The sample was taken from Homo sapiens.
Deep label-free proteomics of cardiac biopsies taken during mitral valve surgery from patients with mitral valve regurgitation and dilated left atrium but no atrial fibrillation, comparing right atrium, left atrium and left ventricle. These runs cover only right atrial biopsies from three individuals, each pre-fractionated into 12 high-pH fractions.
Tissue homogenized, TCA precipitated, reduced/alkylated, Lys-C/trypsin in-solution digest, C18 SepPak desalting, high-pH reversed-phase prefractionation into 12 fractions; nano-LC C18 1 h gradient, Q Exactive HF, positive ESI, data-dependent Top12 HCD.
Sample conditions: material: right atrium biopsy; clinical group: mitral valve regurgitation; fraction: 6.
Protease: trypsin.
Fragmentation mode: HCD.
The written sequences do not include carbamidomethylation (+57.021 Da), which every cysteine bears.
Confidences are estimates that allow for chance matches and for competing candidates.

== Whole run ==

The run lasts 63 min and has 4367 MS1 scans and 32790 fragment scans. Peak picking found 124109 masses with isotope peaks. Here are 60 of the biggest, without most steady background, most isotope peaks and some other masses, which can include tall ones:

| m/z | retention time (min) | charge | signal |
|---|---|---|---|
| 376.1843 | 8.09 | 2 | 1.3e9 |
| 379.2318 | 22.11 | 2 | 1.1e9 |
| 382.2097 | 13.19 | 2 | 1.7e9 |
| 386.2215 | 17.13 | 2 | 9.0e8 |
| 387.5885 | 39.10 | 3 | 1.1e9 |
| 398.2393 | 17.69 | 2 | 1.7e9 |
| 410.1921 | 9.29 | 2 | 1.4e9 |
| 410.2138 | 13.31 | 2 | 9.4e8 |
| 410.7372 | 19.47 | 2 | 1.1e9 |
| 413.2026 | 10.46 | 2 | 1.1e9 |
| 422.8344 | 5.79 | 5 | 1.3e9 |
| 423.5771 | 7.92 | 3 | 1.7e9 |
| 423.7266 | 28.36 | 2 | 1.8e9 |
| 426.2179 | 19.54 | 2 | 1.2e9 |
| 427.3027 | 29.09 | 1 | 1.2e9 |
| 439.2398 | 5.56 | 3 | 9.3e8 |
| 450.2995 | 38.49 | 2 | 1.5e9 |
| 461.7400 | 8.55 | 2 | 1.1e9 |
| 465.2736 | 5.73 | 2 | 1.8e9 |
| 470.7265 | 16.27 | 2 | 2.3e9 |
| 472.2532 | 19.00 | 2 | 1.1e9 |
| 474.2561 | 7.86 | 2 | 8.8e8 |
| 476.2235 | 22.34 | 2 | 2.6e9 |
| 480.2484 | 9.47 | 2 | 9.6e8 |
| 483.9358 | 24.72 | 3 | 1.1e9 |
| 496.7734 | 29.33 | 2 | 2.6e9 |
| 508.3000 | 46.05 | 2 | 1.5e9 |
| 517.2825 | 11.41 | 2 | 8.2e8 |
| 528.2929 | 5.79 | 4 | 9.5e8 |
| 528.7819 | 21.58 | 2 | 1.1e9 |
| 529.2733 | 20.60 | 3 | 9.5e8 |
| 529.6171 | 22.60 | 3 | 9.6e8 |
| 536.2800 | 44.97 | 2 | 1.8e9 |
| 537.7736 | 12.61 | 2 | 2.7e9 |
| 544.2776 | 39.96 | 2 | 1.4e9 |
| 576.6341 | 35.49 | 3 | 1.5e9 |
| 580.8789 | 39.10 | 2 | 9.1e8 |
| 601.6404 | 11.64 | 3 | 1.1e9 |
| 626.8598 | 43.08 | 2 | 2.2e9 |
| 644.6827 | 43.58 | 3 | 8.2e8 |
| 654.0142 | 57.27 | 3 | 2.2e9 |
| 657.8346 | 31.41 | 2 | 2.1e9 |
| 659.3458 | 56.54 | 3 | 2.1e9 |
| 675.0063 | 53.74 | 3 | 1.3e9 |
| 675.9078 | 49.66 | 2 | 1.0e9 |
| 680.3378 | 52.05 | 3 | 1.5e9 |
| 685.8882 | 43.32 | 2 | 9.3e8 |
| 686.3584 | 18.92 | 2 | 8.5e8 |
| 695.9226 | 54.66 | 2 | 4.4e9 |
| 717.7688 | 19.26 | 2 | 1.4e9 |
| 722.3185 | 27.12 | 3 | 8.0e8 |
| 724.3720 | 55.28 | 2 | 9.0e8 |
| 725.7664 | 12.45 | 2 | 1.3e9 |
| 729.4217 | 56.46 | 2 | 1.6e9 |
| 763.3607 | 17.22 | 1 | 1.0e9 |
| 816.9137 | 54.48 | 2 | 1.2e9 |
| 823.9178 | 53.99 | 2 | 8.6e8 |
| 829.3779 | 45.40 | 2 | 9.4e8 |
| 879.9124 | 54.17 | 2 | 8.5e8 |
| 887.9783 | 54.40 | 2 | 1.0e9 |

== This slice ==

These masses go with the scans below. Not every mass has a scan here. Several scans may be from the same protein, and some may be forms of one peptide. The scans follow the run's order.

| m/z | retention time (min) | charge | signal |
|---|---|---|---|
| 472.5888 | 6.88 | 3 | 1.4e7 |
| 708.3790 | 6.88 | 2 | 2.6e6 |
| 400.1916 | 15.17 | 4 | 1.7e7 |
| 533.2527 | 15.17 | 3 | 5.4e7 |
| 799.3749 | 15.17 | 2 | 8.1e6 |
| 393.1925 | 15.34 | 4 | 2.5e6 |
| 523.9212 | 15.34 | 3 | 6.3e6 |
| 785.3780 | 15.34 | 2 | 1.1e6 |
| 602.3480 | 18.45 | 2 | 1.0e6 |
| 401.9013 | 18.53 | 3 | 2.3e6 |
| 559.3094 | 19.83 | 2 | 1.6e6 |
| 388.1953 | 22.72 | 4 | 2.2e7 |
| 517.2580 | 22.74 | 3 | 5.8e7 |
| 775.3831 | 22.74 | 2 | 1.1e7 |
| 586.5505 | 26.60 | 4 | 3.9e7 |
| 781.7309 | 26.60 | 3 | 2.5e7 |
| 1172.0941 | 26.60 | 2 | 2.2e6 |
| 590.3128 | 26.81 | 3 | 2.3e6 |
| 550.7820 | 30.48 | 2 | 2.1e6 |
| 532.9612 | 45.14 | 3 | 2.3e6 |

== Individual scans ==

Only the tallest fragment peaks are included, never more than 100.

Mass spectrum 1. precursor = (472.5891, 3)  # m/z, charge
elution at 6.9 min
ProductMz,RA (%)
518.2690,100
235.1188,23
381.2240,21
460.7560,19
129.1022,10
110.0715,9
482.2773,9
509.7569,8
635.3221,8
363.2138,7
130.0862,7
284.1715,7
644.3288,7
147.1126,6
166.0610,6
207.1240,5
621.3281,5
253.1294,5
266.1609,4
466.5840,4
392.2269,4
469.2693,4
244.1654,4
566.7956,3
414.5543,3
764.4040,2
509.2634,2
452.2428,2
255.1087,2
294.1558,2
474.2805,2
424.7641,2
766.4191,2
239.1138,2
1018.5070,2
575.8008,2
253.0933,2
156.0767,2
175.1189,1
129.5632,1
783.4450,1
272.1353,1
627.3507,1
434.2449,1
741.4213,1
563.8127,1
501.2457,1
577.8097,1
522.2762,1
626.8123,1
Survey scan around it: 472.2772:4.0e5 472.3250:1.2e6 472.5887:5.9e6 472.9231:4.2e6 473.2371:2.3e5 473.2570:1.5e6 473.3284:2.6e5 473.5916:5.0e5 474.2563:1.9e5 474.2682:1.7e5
Top hit: DREILRHDPHK (0.99)
Protein: NADH dehydrogenase [ubiquinone] flavoprotein 1, mitochondrial (NDUFV1, P49821)
Peak annotations: 110.0715 = imm(H); 129.1022 = y1-H2O; 130.0862 = y1-NH3; 147.1126 = y1; 207.1240 = int. PH-CO; 235.1188 = int. PH; 253.0933 = int. HD; 255.1087 = b2-NH3; 266.1609 = y2-H2O; 272.1353 = b2; 284.1715 = y2; 363.2138 = y3-H2O; 381.2240 = y3; 392.2269 = b6++; 434.2449 = y10+++; 452.2428 = b7-NH3++; 460.7560 = b7++; 466.5840 = precursor-H2O+++; 509.2634 = b8-H2O++; 509.7569 = b8-NH3++; 518.2690 = b8++; 522.2762 = int. LRHD; 563.8127 = y9-H2O++; 566.7956 = b9++; 626.8123 = b10-NH3++; 627.3507 = b5; 635.3221 = b10++; 766.4191 = b6-NH3; 783.4450 = b6; 1018.5070 = b8-NH3

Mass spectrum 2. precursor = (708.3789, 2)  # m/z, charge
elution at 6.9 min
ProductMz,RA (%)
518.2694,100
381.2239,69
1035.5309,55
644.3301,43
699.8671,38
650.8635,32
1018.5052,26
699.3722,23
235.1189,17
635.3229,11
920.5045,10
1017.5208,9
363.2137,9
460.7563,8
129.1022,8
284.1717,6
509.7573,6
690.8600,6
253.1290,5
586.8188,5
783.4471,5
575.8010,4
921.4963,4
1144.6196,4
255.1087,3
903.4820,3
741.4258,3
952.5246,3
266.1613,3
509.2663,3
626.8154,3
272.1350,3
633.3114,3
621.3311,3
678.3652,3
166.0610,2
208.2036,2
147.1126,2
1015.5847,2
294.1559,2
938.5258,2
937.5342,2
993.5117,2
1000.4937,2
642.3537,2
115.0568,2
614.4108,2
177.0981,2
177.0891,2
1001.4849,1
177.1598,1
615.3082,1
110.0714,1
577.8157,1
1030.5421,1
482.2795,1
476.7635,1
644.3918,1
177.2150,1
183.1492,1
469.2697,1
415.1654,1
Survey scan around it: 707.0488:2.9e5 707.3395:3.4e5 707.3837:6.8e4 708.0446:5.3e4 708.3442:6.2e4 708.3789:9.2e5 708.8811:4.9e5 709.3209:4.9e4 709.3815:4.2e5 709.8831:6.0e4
Same neutral mass as scan 1, at another charge and at about the same time. The peaks in common include that scan's b2, b6, b7++, b8++, b10++, y1, y2 and y3.
Top hit: DREILRHDPHK (0.99)
Protein: NADH dehydrogenase [ubiquinone] flavoprotein 1, mitochondrial (NDUFV1, P49821)
Peak annotations: 110.0714 = imm(H); 129.1022 = y1-H2O; 147.1126 = y1; 235.1189 = int. PH; 255.1087 = b2-NH3; 266.1613 = y2-H2O; 272.1350 = b2; 284.1717 = y2; 363.2137 = y3-H2O; 381.2239 = y3; 460.7563 = b7++; 509.2663 = b8-H2O++; 509.7573 = b8-NH3++; 518.2694 = b8++; 626.8154 = b10-NH3++; 633.3114 = y5; 635.3229 = b10++; 642.3537 = y10-NH3++; 650.8635 = y10++; 699.3722 = precursor-H2O++; 699.8671 = precursor-NH3++; 783.4471 = b6; 903.4820 = b7-NH3; 920.5045 = b7; 1015.5847 = y8; 1017.5208 = b8-H2O; 1018.5052 = b8-NH3; 1035.5309 = b8; 1144.6196 = y9

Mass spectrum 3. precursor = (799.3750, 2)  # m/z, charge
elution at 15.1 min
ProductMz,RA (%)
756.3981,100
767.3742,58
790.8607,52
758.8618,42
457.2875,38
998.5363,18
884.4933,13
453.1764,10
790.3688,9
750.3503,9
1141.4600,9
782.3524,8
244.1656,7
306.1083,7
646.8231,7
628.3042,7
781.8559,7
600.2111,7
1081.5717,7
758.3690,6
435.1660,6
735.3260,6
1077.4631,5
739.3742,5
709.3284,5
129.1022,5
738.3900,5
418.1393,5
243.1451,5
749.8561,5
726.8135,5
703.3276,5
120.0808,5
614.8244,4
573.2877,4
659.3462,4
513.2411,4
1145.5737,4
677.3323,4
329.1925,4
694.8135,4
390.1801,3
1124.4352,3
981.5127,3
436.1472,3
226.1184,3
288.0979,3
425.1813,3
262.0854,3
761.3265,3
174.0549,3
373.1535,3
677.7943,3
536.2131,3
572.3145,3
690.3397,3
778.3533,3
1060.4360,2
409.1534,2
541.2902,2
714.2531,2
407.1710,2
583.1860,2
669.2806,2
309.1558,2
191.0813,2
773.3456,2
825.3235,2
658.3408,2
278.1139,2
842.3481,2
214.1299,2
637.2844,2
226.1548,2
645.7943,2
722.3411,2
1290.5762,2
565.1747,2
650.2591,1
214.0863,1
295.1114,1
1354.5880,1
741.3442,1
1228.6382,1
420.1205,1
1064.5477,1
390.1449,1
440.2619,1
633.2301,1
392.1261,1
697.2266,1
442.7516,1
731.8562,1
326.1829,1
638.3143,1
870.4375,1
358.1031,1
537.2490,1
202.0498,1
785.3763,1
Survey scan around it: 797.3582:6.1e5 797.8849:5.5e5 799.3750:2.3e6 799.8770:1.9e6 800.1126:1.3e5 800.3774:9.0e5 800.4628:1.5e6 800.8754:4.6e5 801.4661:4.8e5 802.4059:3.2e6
Top hit: W(diox)SFM(ox)NKPSDGRPK (0.90)
Protein: NADH dehydrogenase [ubiquinone] flavoprotein 1, mitochondrial (NDUFV1, P49821)
Peak annotations: 120.0808 = imm(F); 129.1022 = y1-H2O; 191.0813 = a1; 214.1299 = int. GR; 226.1548 = y2-H2O; 243.1451 = int. NK; 244.1656 = y2; 262.0854 = int. M(ox)N; 278.1139 = a2; 288.0979 = b2-H2O; 295.1114 = int. FM(ox); 306.1083 = b2; 390.1801 = int. M(ox)NK; 409.1534 = int. FM(ox)N; 425.1813 = a3; 435.1660 = b3-H2O; 440.2619 = y4-NH3; 442.7516 = y8++; 453.1764 = b3; 457.2875 = y4; 513.2411 = int. PSDGR; 536.2131 = b4-CH4SO; 537.2490 = int. FM(ox)NK; 541.2902 = y10-CH4SO++; 572.3145 = y5; 573.2877 = y10++; 600.2111 = b4; 614.8244 = y11-CH4SO++; 638.3143 = y11-NH3++; 646.8231 = y11++; 650.2591 = b5-CH4SO; 658.3408 = y12-CH4SO++; 659.3462 = y6; 669.2806 = b11-NH3++; 677.7943 = b11++; 690.3397 = y12++; 697.2266 = b5-NH3; 714.2531 = b5; 738.3900 = y7-H2O; 739.3742 = y7-NH3; 756.3981 = y7; 767.3742 = precursor-CH4SO++; 778.3533 = b6-CH4SO; 790.3688 = precursor-H2O++; 790.8607 = precursor-NH3++; 825.3235 = b6-NH3; 842.3481 = b6; 884.4933 = y8; 981.5127 = y9-NH3; 998.5363 = y9; 1077.4631 = b9-CH4SO; 1081.5717 = y10-CH4SO; 1124.4352 = b9-NH3; 1141.4600 = b9; 1145.5737 = y10; 1228.6382 = y11-CH4SO; 1290.5762 = b11-CH4SO; 1354.5880 = b11

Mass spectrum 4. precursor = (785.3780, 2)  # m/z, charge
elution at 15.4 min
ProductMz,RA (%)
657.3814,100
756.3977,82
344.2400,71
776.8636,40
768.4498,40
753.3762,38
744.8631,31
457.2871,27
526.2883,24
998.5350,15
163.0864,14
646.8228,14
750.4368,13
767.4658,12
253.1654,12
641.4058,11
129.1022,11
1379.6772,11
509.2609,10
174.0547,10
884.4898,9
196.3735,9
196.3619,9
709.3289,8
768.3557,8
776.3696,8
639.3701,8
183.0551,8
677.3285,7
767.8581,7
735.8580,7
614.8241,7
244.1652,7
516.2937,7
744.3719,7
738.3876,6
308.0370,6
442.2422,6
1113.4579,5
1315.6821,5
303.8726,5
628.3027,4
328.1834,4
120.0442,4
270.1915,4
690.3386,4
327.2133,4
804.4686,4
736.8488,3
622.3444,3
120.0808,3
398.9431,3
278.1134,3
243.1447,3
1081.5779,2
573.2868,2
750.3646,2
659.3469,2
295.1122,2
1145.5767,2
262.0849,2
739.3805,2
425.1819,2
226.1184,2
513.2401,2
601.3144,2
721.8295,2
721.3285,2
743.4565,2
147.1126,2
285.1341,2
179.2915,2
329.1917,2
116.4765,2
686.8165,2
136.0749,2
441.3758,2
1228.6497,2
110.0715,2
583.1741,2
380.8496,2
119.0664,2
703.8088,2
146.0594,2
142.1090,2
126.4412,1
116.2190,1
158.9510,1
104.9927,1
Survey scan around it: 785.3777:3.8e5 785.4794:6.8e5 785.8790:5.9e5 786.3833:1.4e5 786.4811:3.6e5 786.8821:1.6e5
Against scan 3, this peptide measures about 27.99 Da lighter. Recurring here: that scan's y6, y7, y8, y9, y10, y10++, y11++ and y12++. Shifted by that mass: scan 3's b2 to 278.1134, b3 to 425.1819, b9 to 1113.4579.
Top hit: W(kyn)SFM(ox)NKPSDGRPK (0.90)
Protein: NADH dehydrogenase [ubiquinone] flavoprotein 1, mitochondrial (NDUFV1, P49821)
Peak annotations: 120.0808 = imm(F); 129.1022 = y1-H2O; 147.1126 = y1; 163.0864 = a1; 244.1652 = y2; 278.1134 = b2; 425.1819 = b3; 457.2871 = y4; 513.2401 = int. PSDGR; 573.2868 = y10++; 614.8241 = y11-CH4SO++; 646.8228 = y11++; 659.3469 = y6; 690.3386 = y12++; 703.8088 = b12-NH3++; 738.3876 = y7-H2O; 739.3805 = y7-NH3; 753.3762 = precursor-CH4SO++; 756.3977 = y7; 776.3696 = precursor-H2O++; 776.8636 = precursor-NH3++; 884.4898 = y8; 998.5350 = y9; 1081.5779 = y10-CH4SO; 1113.4579 = b9; 1145.5767 = y10; 1379.6772 = y12

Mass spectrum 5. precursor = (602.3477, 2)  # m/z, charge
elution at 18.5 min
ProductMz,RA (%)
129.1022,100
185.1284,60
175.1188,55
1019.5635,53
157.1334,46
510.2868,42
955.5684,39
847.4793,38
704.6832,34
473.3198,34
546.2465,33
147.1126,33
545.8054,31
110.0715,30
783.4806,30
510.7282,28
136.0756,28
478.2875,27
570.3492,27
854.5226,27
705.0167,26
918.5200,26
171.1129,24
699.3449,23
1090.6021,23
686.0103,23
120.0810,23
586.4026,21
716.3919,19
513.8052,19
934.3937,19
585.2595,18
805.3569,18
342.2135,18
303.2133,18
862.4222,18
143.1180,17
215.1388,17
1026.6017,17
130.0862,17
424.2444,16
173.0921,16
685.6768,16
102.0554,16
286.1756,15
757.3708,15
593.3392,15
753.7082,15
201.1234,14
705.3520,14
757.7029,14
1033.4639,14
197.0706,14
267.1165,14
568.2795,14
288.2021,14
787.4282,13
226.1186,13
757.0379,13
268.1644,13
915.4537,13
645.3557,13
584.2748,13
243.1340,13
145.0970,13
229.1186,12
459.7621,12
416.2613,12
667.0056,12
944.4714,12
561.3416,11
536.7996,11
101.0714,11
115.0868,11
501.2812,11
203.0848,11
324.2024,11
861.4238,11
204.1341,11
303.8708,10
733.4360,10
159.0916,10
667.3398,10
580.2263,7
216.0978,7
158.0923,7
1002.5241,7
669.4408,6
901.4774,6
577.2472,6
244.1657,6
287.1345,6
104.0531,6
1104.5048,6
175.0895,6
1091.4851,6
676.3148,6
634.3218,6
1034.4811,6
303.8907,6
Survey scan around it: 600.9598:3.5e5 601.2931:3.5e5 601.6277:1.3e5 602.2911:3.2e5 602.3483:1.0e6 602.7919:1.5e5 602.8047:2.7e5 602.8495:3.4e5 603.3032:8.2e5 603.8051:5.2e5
Top hit: IATANM(ox)LGIRK (0.99)
Protein: Large ribosomal subunit protein uL16m (MRPL16, Q9NX20)
Peak annotations: 104.0531 = imm(M); 129.1022 = y1-H2O; 130.0862 = y1-NH3; 147.1126 = y1; 157.1334 = a2; 185.1284 = b2; 268.1644 = b3-H2O; 286.1756 = b3; 287.1345 = int. TAN; 303.2133 = y2; 424.2444 = y7++; 459.7621 = y8++; 473.3198 = y4; 478.2875 = y9-CH4SO++; 501.2812 = y9-H2O++; 510.2868 = y9++; 513.8052 = y10-CH4SO++; 536.7996 = y10-H2O++; 545.8054 = y10++; 570.3492 = precursor-CH4SO++; 586.4026 = y5; 593.3392 = precursor-H2O++; 669.4408 = y6-CH4SO; 733.4360 = y6; 783.4806 = y7-CH4SO; 847.4793 = y7; 854.5226 = y8-CH4SO; 901.4774 = b9; 918.5200 = y8; 955.5684 = y9-CH4SO; 1019.5635 = y9; 1026.6017 = y10-CH4SO; 1090.6021 = y10

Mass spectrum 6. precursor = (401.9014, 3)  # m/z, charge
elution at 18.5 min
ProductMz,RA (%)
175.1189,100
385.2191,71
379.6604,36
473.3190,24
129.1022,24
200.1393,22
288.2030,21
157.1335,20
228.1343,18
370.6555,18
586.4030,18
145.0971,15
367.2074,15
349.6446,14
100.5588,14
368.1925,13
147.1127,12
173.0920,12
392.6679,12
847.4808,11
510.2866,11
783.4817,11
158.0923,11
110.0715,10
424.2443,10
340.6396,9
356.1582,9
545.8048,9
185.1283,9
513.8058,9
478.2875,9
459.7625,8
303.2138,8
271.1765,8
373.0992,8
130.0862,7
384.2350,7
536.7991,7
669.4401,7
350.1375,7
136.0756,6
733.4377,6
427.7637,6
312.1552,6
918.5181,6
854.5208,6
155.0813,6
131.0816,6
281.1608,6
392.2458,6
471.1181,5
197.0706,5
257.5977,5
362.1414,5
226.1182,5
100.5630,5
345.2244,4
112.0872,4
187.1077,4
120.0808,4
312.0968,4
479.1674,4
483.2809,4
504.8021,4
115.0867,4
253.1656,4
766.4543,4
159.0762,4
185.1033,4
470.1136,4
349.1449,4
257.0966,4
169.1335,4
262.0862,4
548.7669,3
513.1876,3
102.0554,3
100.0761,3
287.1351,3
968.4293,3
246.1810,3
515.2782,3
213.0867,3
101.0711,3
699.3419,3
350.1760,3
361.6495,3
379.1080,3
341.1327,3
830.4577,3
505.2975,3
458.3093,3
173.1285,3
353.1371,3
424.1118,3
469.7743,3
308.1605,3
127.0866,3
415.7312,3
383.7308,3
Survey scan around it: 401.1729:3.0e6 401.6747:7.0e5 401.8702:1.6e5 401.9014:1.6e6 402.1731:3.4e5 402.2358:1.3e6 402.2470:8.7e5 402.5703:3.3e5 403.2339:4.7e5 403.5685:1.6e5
The same neutral mass as scan 5, in a different charge state and at about the same time. Shared peaks include that scan's y5, y6, y7, y7++, y8, y8++, y9++ and y10++.
Top hit: IATANM(ox)LGIRK (0.99)
Protein: Large ribosomal subunit protein uL16m (MRPL16, Q9NX20)
Peak annotations: 112.0872 = imm(R-NH3); 129.1022 = y1-H2O; 130.0862 = y1-NH3; 147.1127 = y1; 157.1335 = a2; 185.1283 = b2; 200.1393 = y3-NH3++; 287.1351 = int. TAN; 303.2138 = y2; 392.2458 = y7-CH4SO++; 415.7312 = y7-NH3++; 424.2443 = y7++; 427.7637 = y8-CH4SO++; 459.7625 = y8++; 473.3190 = y4; 478.2875 = y9-CH4SO++; 510.2866 = y9++; 513.8058 = y10-CH4SO++; 536.7991 = y10-H2O++; 545.8048 = y10++; 586.4030 = y5; 669.4401 = y6-CH4SO; 733.4377 = y6; 783.4817 = y7-CH4SO; 830.4577 = y7-NH3; 847.4808 = y7; 854.5208 = y8-CH4SO; 918.5181 = y8

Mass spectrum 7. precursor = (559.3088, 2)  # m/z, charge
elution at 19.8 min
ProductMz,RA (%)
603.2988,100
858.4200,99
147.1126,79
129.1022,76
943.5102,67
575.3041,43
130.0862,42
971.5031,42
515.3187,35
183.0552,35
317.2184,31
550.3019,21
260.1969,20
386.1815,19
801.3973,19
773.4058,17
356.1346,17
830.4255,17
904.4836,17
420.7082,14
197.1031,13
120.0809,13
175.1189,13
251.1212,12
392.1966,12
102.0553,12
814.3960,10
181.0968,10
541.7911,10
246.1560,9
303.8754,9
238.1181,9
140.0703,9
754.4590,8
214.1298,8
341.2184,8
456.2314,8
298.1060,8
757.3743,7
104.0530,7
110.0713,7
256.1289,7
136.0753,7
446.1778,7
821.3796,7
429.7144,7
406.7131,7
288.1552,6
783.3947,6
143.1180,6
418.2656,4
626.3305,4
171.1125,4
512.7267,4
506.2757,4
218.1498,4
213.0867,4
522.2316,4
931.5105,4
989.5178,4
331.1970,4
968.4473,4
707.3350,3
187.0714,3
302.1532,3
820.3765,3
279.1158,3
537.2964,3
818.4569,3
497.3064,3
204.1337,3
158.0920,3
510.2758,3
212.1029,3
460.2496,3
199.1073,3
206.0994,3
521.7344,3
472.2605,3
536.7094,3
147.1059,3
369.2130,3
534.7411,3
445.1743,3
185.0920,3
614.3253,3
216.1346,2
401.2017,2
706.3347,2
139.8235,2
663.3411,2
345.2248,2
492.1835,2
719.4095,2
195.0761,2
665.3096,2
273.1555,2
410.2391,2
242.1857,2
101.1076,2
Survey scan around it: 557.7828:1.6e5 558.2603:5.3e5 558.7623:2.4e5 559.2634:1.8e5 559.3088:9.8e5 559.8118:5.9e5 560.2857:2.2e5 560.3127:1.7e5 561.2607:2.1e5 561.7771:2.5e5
Top hit: GRGGAGFPTGLK (0.99)
Protein: NADH dehydrogenase [ubiquinone] flavoprotein 1, mitochondrial (NDUFV1, P49821)
Peak annotations: 101.1076 = imm(K); 120.0809 = imm(F); 129.1022 = y1-H2O; 130.0862 = y1-NH3; 143.1180 = int. GL-CO; 147.1126 = y1; 171.1125 = int. GL; 181.0968 = int. PT-H2O; 197.1031 = b2-NH3; 199.1073 = int. PT; 214.1298 = b2; 238.1181 = int. PTG-H2O; 242.1857 = y2-H2O; 256.1289 = int. PTG; 260.1969 = y2; 302.1532 = b7++; 317.2184 = y3; 369.2130 = int. PTGL; 392.1966 = b9-H2O++; 401.2017 = b9++; 418.2656 = y4; 420.7082 = b10-H2O++; 429.7144 = b10++; 456.2314 = b6; 497.3064 = y5-H2O; 515.3187 = y5; 550.3019 = precursor-H2O++; 575.3041 = a7; 603.2988 = b7; 719.4095 = y7; 773.4058 = a9; 783.3947 = b9-H2O; 801.3973 = b9; 830.4255 = a10; 858.4200 = b10; 904.4836 = y10; 943.5102 = a11; 971.5031 = b11

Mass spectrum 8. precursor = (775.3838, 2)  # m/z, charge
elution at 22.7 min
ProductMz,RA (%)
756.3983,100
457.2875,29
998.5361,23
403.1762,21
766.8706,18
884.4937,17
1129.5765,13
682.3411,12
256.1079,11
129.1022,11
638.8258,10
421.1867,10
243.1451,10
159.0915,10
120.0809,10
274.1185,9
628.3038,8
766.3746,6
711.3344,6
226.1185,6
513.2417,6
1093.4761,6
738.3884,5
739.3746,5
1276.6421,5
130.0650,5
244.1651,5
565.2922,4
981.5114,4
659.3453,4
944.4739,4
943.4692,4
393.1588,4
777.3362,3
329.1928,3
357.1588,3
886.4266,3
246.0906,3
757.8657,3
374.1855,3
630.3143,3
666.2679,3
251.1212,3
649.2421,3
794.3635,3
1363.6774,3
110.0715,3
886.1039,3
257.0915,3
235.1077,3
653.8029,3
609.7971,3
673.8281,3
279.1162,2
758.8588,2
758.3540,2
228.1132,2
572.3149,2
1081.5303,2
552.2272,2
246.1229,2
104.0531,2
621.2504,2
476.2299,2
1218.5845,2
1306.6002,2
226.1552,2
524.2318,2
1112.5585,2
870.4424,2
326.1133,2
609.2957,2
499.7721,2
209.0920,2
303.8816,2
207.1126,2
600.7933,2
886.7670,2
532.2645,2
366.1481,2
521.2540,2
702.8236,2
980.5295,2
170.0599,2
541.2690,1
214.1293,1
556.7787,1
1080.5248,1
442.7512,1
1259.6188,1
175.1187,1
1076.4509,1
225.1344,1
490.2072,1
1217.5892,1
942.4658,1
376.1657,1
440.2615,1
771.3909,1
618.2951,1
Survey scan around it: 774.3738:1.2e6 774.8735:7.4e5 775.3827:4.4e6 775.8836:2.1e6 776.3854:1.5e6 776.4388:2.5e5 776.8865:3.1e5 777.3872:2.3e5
Against scan 4, this peptide measures about 19.99 Da lighter. Shared peaks include that scan's y2, y4, y6, y7, y8 and y9. Moved by the same mass: scan 4's b9 to 1093.4761.
Top hit: WSFMNKPSDGRPK (0.99)
Protein: NADH dehydrogenase [ubiquinone] flavoprotein 1, mitochondrial (NDUFV1, P49821)
Peak annotations: 104.0531 = imm(M); 120.0809 = imm(F); 129.1022 = y1-H2O; 159.0915 = imm(W); 207.1126 = int. SF-CO; 214.1293 = int. GR; 226.1552 = y2-H2O; 235.1077 = int. SF; 243.1451 = int. NK; 244.1651 = y2; 246.0906 = int. MN; 246.1229 = a2; 251.1212 = int. FM-CO; 256.1079 = b2-H2O; 274.1185 = b2; 279.1162 = int. FM; 366.1481 = int. SFM; 374.1855 = int. MNK; 393.1588 = int. FMN; 403.1762 = b3-H2O; 421.1867 = b3; 440.2615 = y4-NH3; 442.7512 = y8++; 457.2875 = y4; 499.7721 = y9++; 513.2417 = int. PSDGR; 521.2540 = int. FMNK; 524.2318 = a4; 552.2272 = b4; 556.7787 = y10-NH3++; 565.2922 = y10++; 572.3149 = y5; 630.3143 = y11-NH3++; 638.8258 = y11++; 649.2421 = b5-NH3; 653.8029 = b11++; 659.3453 = y6; 666.2679 = b5; 673.8281 = y12-NH3++; 682.3411 = y12++; 738.3884 = y7-H2O; 739.3746 = y7-NH3; 756.3983 = y7; 766.3746 = precursor-H2O++; 766.8706 = precursor-NH3++; 777.3362 = b6-NH3; 794.3635 = b6; 884.4937 = y8; 980.5295 = y9-H2O; 981.5114 = y9-NH3; 998.5361 = y9; 1076.4509 = b9-NH3; 1093.4761 = b9; 1112.5585 = y10-NH3; 1129.5765 = y10; 1259.6188 = y11-NH3; 1276.6421 = y11; 1306.6002 = b11; 1363.6774 = y12

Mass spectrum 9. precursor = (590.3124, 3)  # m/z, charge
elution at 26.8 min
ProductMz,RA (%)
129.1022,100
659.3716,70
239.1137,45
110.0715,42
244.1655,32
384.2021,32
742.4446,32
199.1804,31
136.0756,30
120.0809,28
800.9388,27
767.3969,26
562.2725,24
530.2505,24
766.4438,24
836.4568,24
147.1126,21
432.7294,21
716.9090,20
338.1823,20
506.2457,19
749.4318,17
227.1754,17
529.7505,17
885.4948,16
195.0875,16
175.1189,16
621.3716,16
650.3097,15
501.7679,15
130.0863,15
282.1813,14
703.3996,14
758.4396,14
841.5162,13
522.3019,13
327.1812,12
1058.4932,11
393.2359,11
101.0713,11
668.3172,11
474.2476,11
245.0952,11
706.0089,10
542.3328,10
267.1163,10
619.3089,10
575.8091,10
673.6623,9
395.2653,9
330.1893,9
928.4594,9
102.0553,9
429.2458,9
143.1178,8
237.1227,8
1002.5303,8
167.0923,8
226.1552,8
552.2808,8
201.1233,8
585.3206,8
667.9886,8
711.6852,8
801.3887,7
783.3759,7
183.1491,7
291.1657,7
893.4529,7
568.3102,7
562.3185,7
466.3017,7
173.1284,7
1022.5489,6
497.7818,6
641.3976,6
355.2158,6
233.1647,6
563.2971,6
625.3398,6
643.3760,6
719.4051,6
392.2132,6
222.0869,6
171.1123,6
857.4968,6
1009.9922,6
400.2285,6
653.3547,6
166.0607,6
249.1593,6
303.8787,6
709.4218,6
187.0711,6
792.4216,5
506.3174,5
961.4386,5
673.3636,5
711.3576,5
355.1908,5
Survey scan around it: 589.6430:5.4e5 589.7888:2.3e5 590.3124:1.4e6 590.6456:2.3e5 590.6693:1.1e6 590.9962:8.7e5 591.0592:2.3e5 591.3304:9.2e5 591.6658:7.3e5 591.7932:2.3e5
Top hit: RVHLM(ox)NPM(ox)VPGLTGSK (0.99)
Protein: Tyrosine--tRNA ligase, cytoplasmic (YARS1, P54577)
Peak annotations: 110.0715 = imm(H); 120.0809 = b2-NH3++; 129.1022 = y1-H2O; 130.0863 = y1-NH3; 147.1126 = y1; 291.1657 = y3; 327.1812 = b5++; 330.1893 = y7++; 384.2021 = b6++; 392.2132 = y4; 393.2359 = b3; 432.7294 = b7++; 501.7679 = y10++; 506.2457 = b8++; 506.3174 = b4; 562.3185 = y6; 653.3547 = b5; 659.3716 = y7; 703.3996 = b6-CH4SO; 758.4396 = y8; 767.3969 = b6; 1002.5303 = y10

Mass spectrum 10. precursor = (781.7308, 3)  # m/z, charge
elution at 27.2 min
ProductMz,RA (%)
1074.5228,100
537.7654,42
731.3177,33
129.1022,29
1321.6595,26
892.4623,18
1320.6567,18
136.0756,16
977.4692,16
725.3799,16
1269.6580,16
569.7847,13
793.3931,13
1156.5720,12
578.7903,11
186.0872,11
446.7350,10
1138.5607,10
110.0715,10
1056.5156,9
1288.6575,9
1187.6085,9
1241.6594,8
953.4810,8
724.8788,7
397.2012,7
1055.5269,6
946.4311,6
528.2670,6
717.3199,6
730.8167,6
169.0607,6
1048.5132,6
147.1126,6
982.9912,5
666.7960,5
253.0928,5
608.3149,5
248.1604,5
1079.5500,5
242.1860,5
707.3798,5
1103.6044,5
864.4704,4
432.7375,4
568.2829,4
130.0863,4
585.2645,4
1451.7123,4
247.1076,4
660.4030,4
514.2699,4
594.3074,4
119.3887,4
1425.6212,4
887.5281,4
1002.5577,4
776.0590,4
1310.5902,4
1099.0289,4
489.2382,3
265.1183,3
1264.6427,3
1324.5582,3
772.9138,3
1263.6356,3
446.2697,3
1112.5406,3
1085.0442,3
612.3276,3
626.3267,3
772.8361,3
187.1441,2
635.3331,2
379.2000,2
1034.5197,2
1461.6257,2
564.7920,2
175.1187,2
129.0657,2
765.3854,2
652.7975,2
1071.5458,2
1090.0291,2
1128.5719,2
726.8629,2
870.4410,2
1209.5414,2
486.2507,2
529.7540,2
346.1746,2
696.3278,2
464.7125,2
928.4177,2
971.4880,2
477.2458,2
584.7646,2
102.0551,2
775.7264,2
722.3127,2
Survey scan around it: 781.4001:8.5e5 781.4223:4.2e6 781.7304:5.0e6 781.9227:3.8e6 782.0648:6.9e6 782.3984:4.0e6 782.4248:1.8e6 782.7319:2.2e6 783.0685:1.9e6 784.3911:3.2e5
Top hit: GQPREPQVYTLPPSREEMTK (0.98)
Protein: Immunoglobulin heavy constant gamma 2 (IGHG2, P01859) (or a close relative)
Peak annotations: 102.0551 = imm(E); 129.1022 = y1-H2O; 130.0863 = y1-NH3; 136.0756 = imm(Y); 147.1126 = y1; 169.0607 = b2-NH3; 186.0872 = b2; 247.1076 = int. YT-H2O; 248.1604 = y2; 265.1183 = int. YT; 379.2000 = y3; 397.2012 = b7++; 446.7350 = b8++; 489.2382 = y8++; 528.2670 = b9++; 537.7654 = y9++; 568.2829 = b5; 569.7847 = b10-H2O++; 578.7903 = b10++; 594.3074 = y10++; 608.3149 = int. PREPQ; 626.3267 = b11-H2O++; 635.3331 = b11++; 696.3278 = int. PPSREE; 707.3798 = int. PREPQV; 775.7264 = precursor-H2O+++; 776.0590 = precursor-NH3+++; 793.3931 = b7; 864.4704 = a8; 892.4623 = b8; 977.4692 = y8; 982.9912 = b17++; 1048.5132 = b18++; 1055.5269 = b9; 1056.5156 = y9-H2O; 1074.5228 = y9; 1079.5500 = y18++; 1090.0291 = b19-H2O++; 1099.0289 = b19++; 1128.5719 = a10; 1138.5607 = b10-H2O; 1156.5720 = b10; 1187.6085 = y10; 1241.6594 = a11; 1269.6580 = b11; 1288.6575 = y11; 1451.7123 = y12

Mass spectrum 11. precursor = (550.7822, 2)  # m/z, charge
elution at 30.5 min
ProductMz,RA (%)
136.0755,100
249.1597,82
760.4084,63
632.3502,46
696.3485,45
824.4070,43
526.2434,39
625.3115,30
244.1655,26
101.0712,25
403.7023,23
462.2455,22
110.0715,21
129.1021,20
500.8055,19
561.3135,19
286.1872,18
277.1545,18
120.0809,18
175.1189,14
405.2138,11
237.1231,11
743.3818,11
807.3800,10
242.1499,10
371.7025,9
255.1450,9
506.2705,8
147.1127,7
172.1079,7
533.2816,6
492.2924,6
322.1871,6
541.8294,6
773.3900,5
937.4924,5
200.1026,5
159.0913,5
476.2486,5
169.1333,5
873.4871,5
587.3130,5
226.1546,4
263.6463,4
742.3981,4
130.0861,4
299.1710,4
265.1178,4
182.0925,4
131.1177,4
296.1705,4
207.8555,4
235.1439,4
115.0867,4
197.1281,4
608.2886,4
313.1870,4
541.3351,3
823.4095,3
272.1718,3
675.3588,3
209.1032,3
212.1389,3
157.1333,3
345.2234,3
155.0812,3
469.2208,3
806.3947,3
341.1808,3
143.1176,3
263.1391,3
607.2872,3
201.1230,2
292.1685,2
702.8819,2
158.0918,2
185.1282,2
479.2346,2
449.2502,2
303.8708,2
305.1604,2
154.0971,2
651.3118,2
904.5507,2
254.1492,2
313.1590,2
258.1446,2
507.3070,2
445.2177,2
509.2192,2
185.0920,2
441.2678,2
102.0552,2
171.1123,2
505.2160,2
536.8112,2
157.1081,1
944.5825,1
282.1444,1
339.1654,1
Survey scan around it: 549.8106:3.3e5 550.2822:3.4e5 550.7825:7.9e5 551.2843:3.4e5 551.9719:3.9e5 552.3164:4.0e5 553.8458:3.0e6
Top hit: YLQAVGM(ox)FR (0.99)
Protein: Cytoplasmic aconitate hydratase (ACO1, P21399)
Peak annotations: 101.0712 = imm(Q); 120.0809 = imm(F); 136.0755 = imm(Y); 143.1176 = int. AV-CO; 157.1081 = y1-H2O; 158.0918 = y1-NH3; 171.1123 = int. AV; 172.1079 = int. QA-CO; 175.1189 = y1; 200.1026 = int. QA; 242.1499 = int. LQ; 249.1597 = a2; 277.1545 = b2; 299.1710 = int. QAV; 305.1604 = y2-NH3; 313.1590 = y5++; 313.1870 = int. LQA; 322.1871 = y2; 405.2138 = b3; 462.2455 = y4-CH4SO; 469.2208 = y3; 476.2486 = b4; 509.2192 = y4-NH3; 526.2434 = y4; 561.3135 = y5-CH4SO; 608.2886 = y5-NH3; 625.3115 = y5; 632.3502 = y6-CH4SO; 696.3485 = y6; 760.4084 = y7-CH4SO; 807.3800 = y7-NH3; 824.4070 = y7; 873.4871 = y8-CH4SO; 937.4924 = y8

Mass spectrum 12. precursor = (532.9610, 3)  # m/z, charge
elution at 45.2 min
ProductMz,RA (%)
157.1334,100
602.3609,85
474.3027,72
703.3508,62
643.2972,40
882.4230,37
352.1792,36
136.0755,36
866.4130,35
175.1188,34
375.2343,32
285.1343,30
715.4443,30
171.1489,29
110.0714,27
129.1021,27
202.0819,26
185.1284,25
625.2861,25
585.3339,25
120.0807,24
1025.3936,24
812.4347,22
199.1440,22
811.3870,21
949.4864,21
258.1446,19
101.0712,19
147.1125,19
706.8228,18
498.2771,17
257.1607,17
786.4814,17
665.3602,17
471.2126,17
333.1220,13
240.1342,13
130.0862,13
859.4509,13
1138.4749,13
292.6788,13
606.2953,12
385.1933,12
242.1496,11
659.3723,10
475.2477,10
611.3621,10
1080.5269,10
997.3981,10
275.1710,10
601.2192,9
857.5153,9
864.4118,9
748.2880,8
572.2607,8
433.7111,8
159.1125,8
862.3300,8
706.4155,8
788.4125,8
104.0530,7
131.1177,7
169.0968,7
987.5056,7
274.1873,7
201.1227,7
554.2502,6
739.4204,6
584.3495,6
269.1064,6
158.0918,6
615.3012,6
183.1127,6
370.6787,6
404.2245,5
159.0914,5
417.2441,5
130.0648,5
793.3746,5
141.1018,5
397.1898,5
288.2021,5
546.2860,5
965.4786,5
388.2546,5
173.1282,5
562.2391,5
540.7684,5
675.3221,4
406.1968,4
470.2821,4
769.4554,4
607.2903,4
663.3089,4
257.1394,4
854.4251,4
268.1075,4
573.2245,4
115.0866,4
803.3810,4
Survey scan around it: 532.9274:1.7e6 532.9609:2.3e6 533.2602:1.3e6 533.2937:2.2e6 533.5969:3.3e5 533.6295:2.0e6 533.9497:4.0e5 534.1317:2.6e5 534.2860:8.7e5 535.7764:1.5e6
Top hit: FHWTAPAALQVTVR (0.99)
Protein: Pyruvate dehydrogenase E1 component subunit beta, mitochondrial (PDHB, P11177)
Peak annotations: 101.0712 = imm(Q); 110.0714 = imm(H); 120.0807 = imm(F); 141.1018 = int. AP-CO; 158.0918 = y1-NH3; 159.0914 = imm(W); 169.0968 = int. AP; 173.1282 = int. VT-CO; 175.1188 = y1; 183.1127 = int. VT-H2O; 201.1227 = int. VT; 240.1342 = int. APA; 242.1496 = int. LQ; 257.1394 = a2; 257.1607 = y2-NH3; 274.1873 = y2; 285.1343 = b2; 292.6788 = y5-H2O++; 370.6787 = b6++; 375.2343 = y3; 397.1898 = b7-H2O++; 406.1968 = b7++; 471.2126 = b3; 474.3027 = y4; 554.2502 = b4-H2O; 572.2607 = b4; 584.3495 = y5-H2O; 585.3339 = y5-NH3; 602.3609 = y5; 615.3012 = a5; 625.2861 = b5-H2O; 643.2972 = b5; 715.4443 = y6; 769.4554 = y7-NH3; 786.4814 = y7; 793.3746 = b7-H2O; 811.3870 = b7; 854.4251 = a8; 857.5153 = y8; 864.4118 = b8-H2O; 882.4230 = b8
Likely also present: ALSNMMHFGGYIQK (3+), giving 147.1125 = y1; 185.1284 = b2; 275.1710 = y2; 388.2546 = y3; 665.3602 = y6; 949.4864 = y8; 1080.5269 = y9

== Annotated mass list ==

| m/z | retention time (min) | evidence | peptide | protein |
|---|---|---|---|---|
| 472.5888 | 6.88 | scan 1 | DREILRHDPHK | NDUFV1 |
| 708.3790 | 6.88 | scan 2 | DREILRHDPHK | NDUFV1 |
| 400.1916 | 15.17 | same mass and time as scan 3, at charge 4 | W(diox)SFM(ox)NKPSDGRPK | NDUFV1 |
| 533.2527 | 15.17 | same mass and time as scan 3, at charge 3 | W(diox)SFM(ox)NKPSDGRPK | NDUFV1 |
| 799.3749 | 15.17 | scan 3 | W(diox)SFM(ox)NKPSDGRPK | NDUFV1 |
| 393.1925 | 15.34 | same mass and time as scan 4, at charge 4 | W(kyn)SFM(ox)NKPSDGRPK | NDUFV1 |
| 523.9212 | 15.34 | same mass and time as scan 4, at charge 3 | W(kyn)SFM(ox)NKPSDGRPK | NDUFV1 |
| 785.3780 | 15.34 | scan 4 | W(kyn)SFM(ox)NKPSDGRPK | NDUFV1 |
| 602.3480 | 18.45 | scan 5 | IATANM(ox)LGIRK | MRPL16 |
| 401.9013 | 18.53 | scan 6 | IATANM(ox)LGIRK | MRPL16 |
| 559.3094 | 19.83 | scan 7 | GRGGAGFPTGLK | NDUFV1 |
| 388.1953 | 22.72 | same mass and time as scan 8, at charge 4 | WSFMNKPSDGRPK | NDUFV1 |
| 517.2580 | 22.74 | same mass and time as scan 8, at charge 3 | WSFMNKPSDGRPK | NDUFV1 |
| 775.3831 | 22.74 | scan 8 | WSFMNKPSDGRPK | NDUFV1 |
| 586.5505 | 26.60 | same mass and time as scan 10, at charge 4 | GQPREPQVYTLPPSREEMTK | IGHG2 (or a close relative) |
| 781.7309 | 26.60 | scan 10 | GQPREPQVYTLPPSREEMTK | IGHG2 (or a close relative) |
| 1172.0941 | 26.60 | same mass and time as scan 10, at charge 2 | GQPREPQVYTLPPSREEMTK | IGHG2 (or a close relative) |
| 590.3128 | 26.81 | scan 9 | RVHLM(ox)NPM(ox)VPGLTGSK | YARS1 |
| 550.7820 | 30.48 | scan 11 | YLQAVGM(ox)FR | ACO1 |
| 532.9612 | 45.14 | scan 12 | FHWTAPAALQVTVR | PDHB |

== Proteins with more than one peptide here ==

- Scans 1, 2, 3, 4, 7 and 8: 3 peptides of NADH dehydrogenase [ubiquinone] flavoprotein 1, mitochondrial (NDUFV1, P49821). These scans cover residues 87-111 and 127-137 of its 464 residues.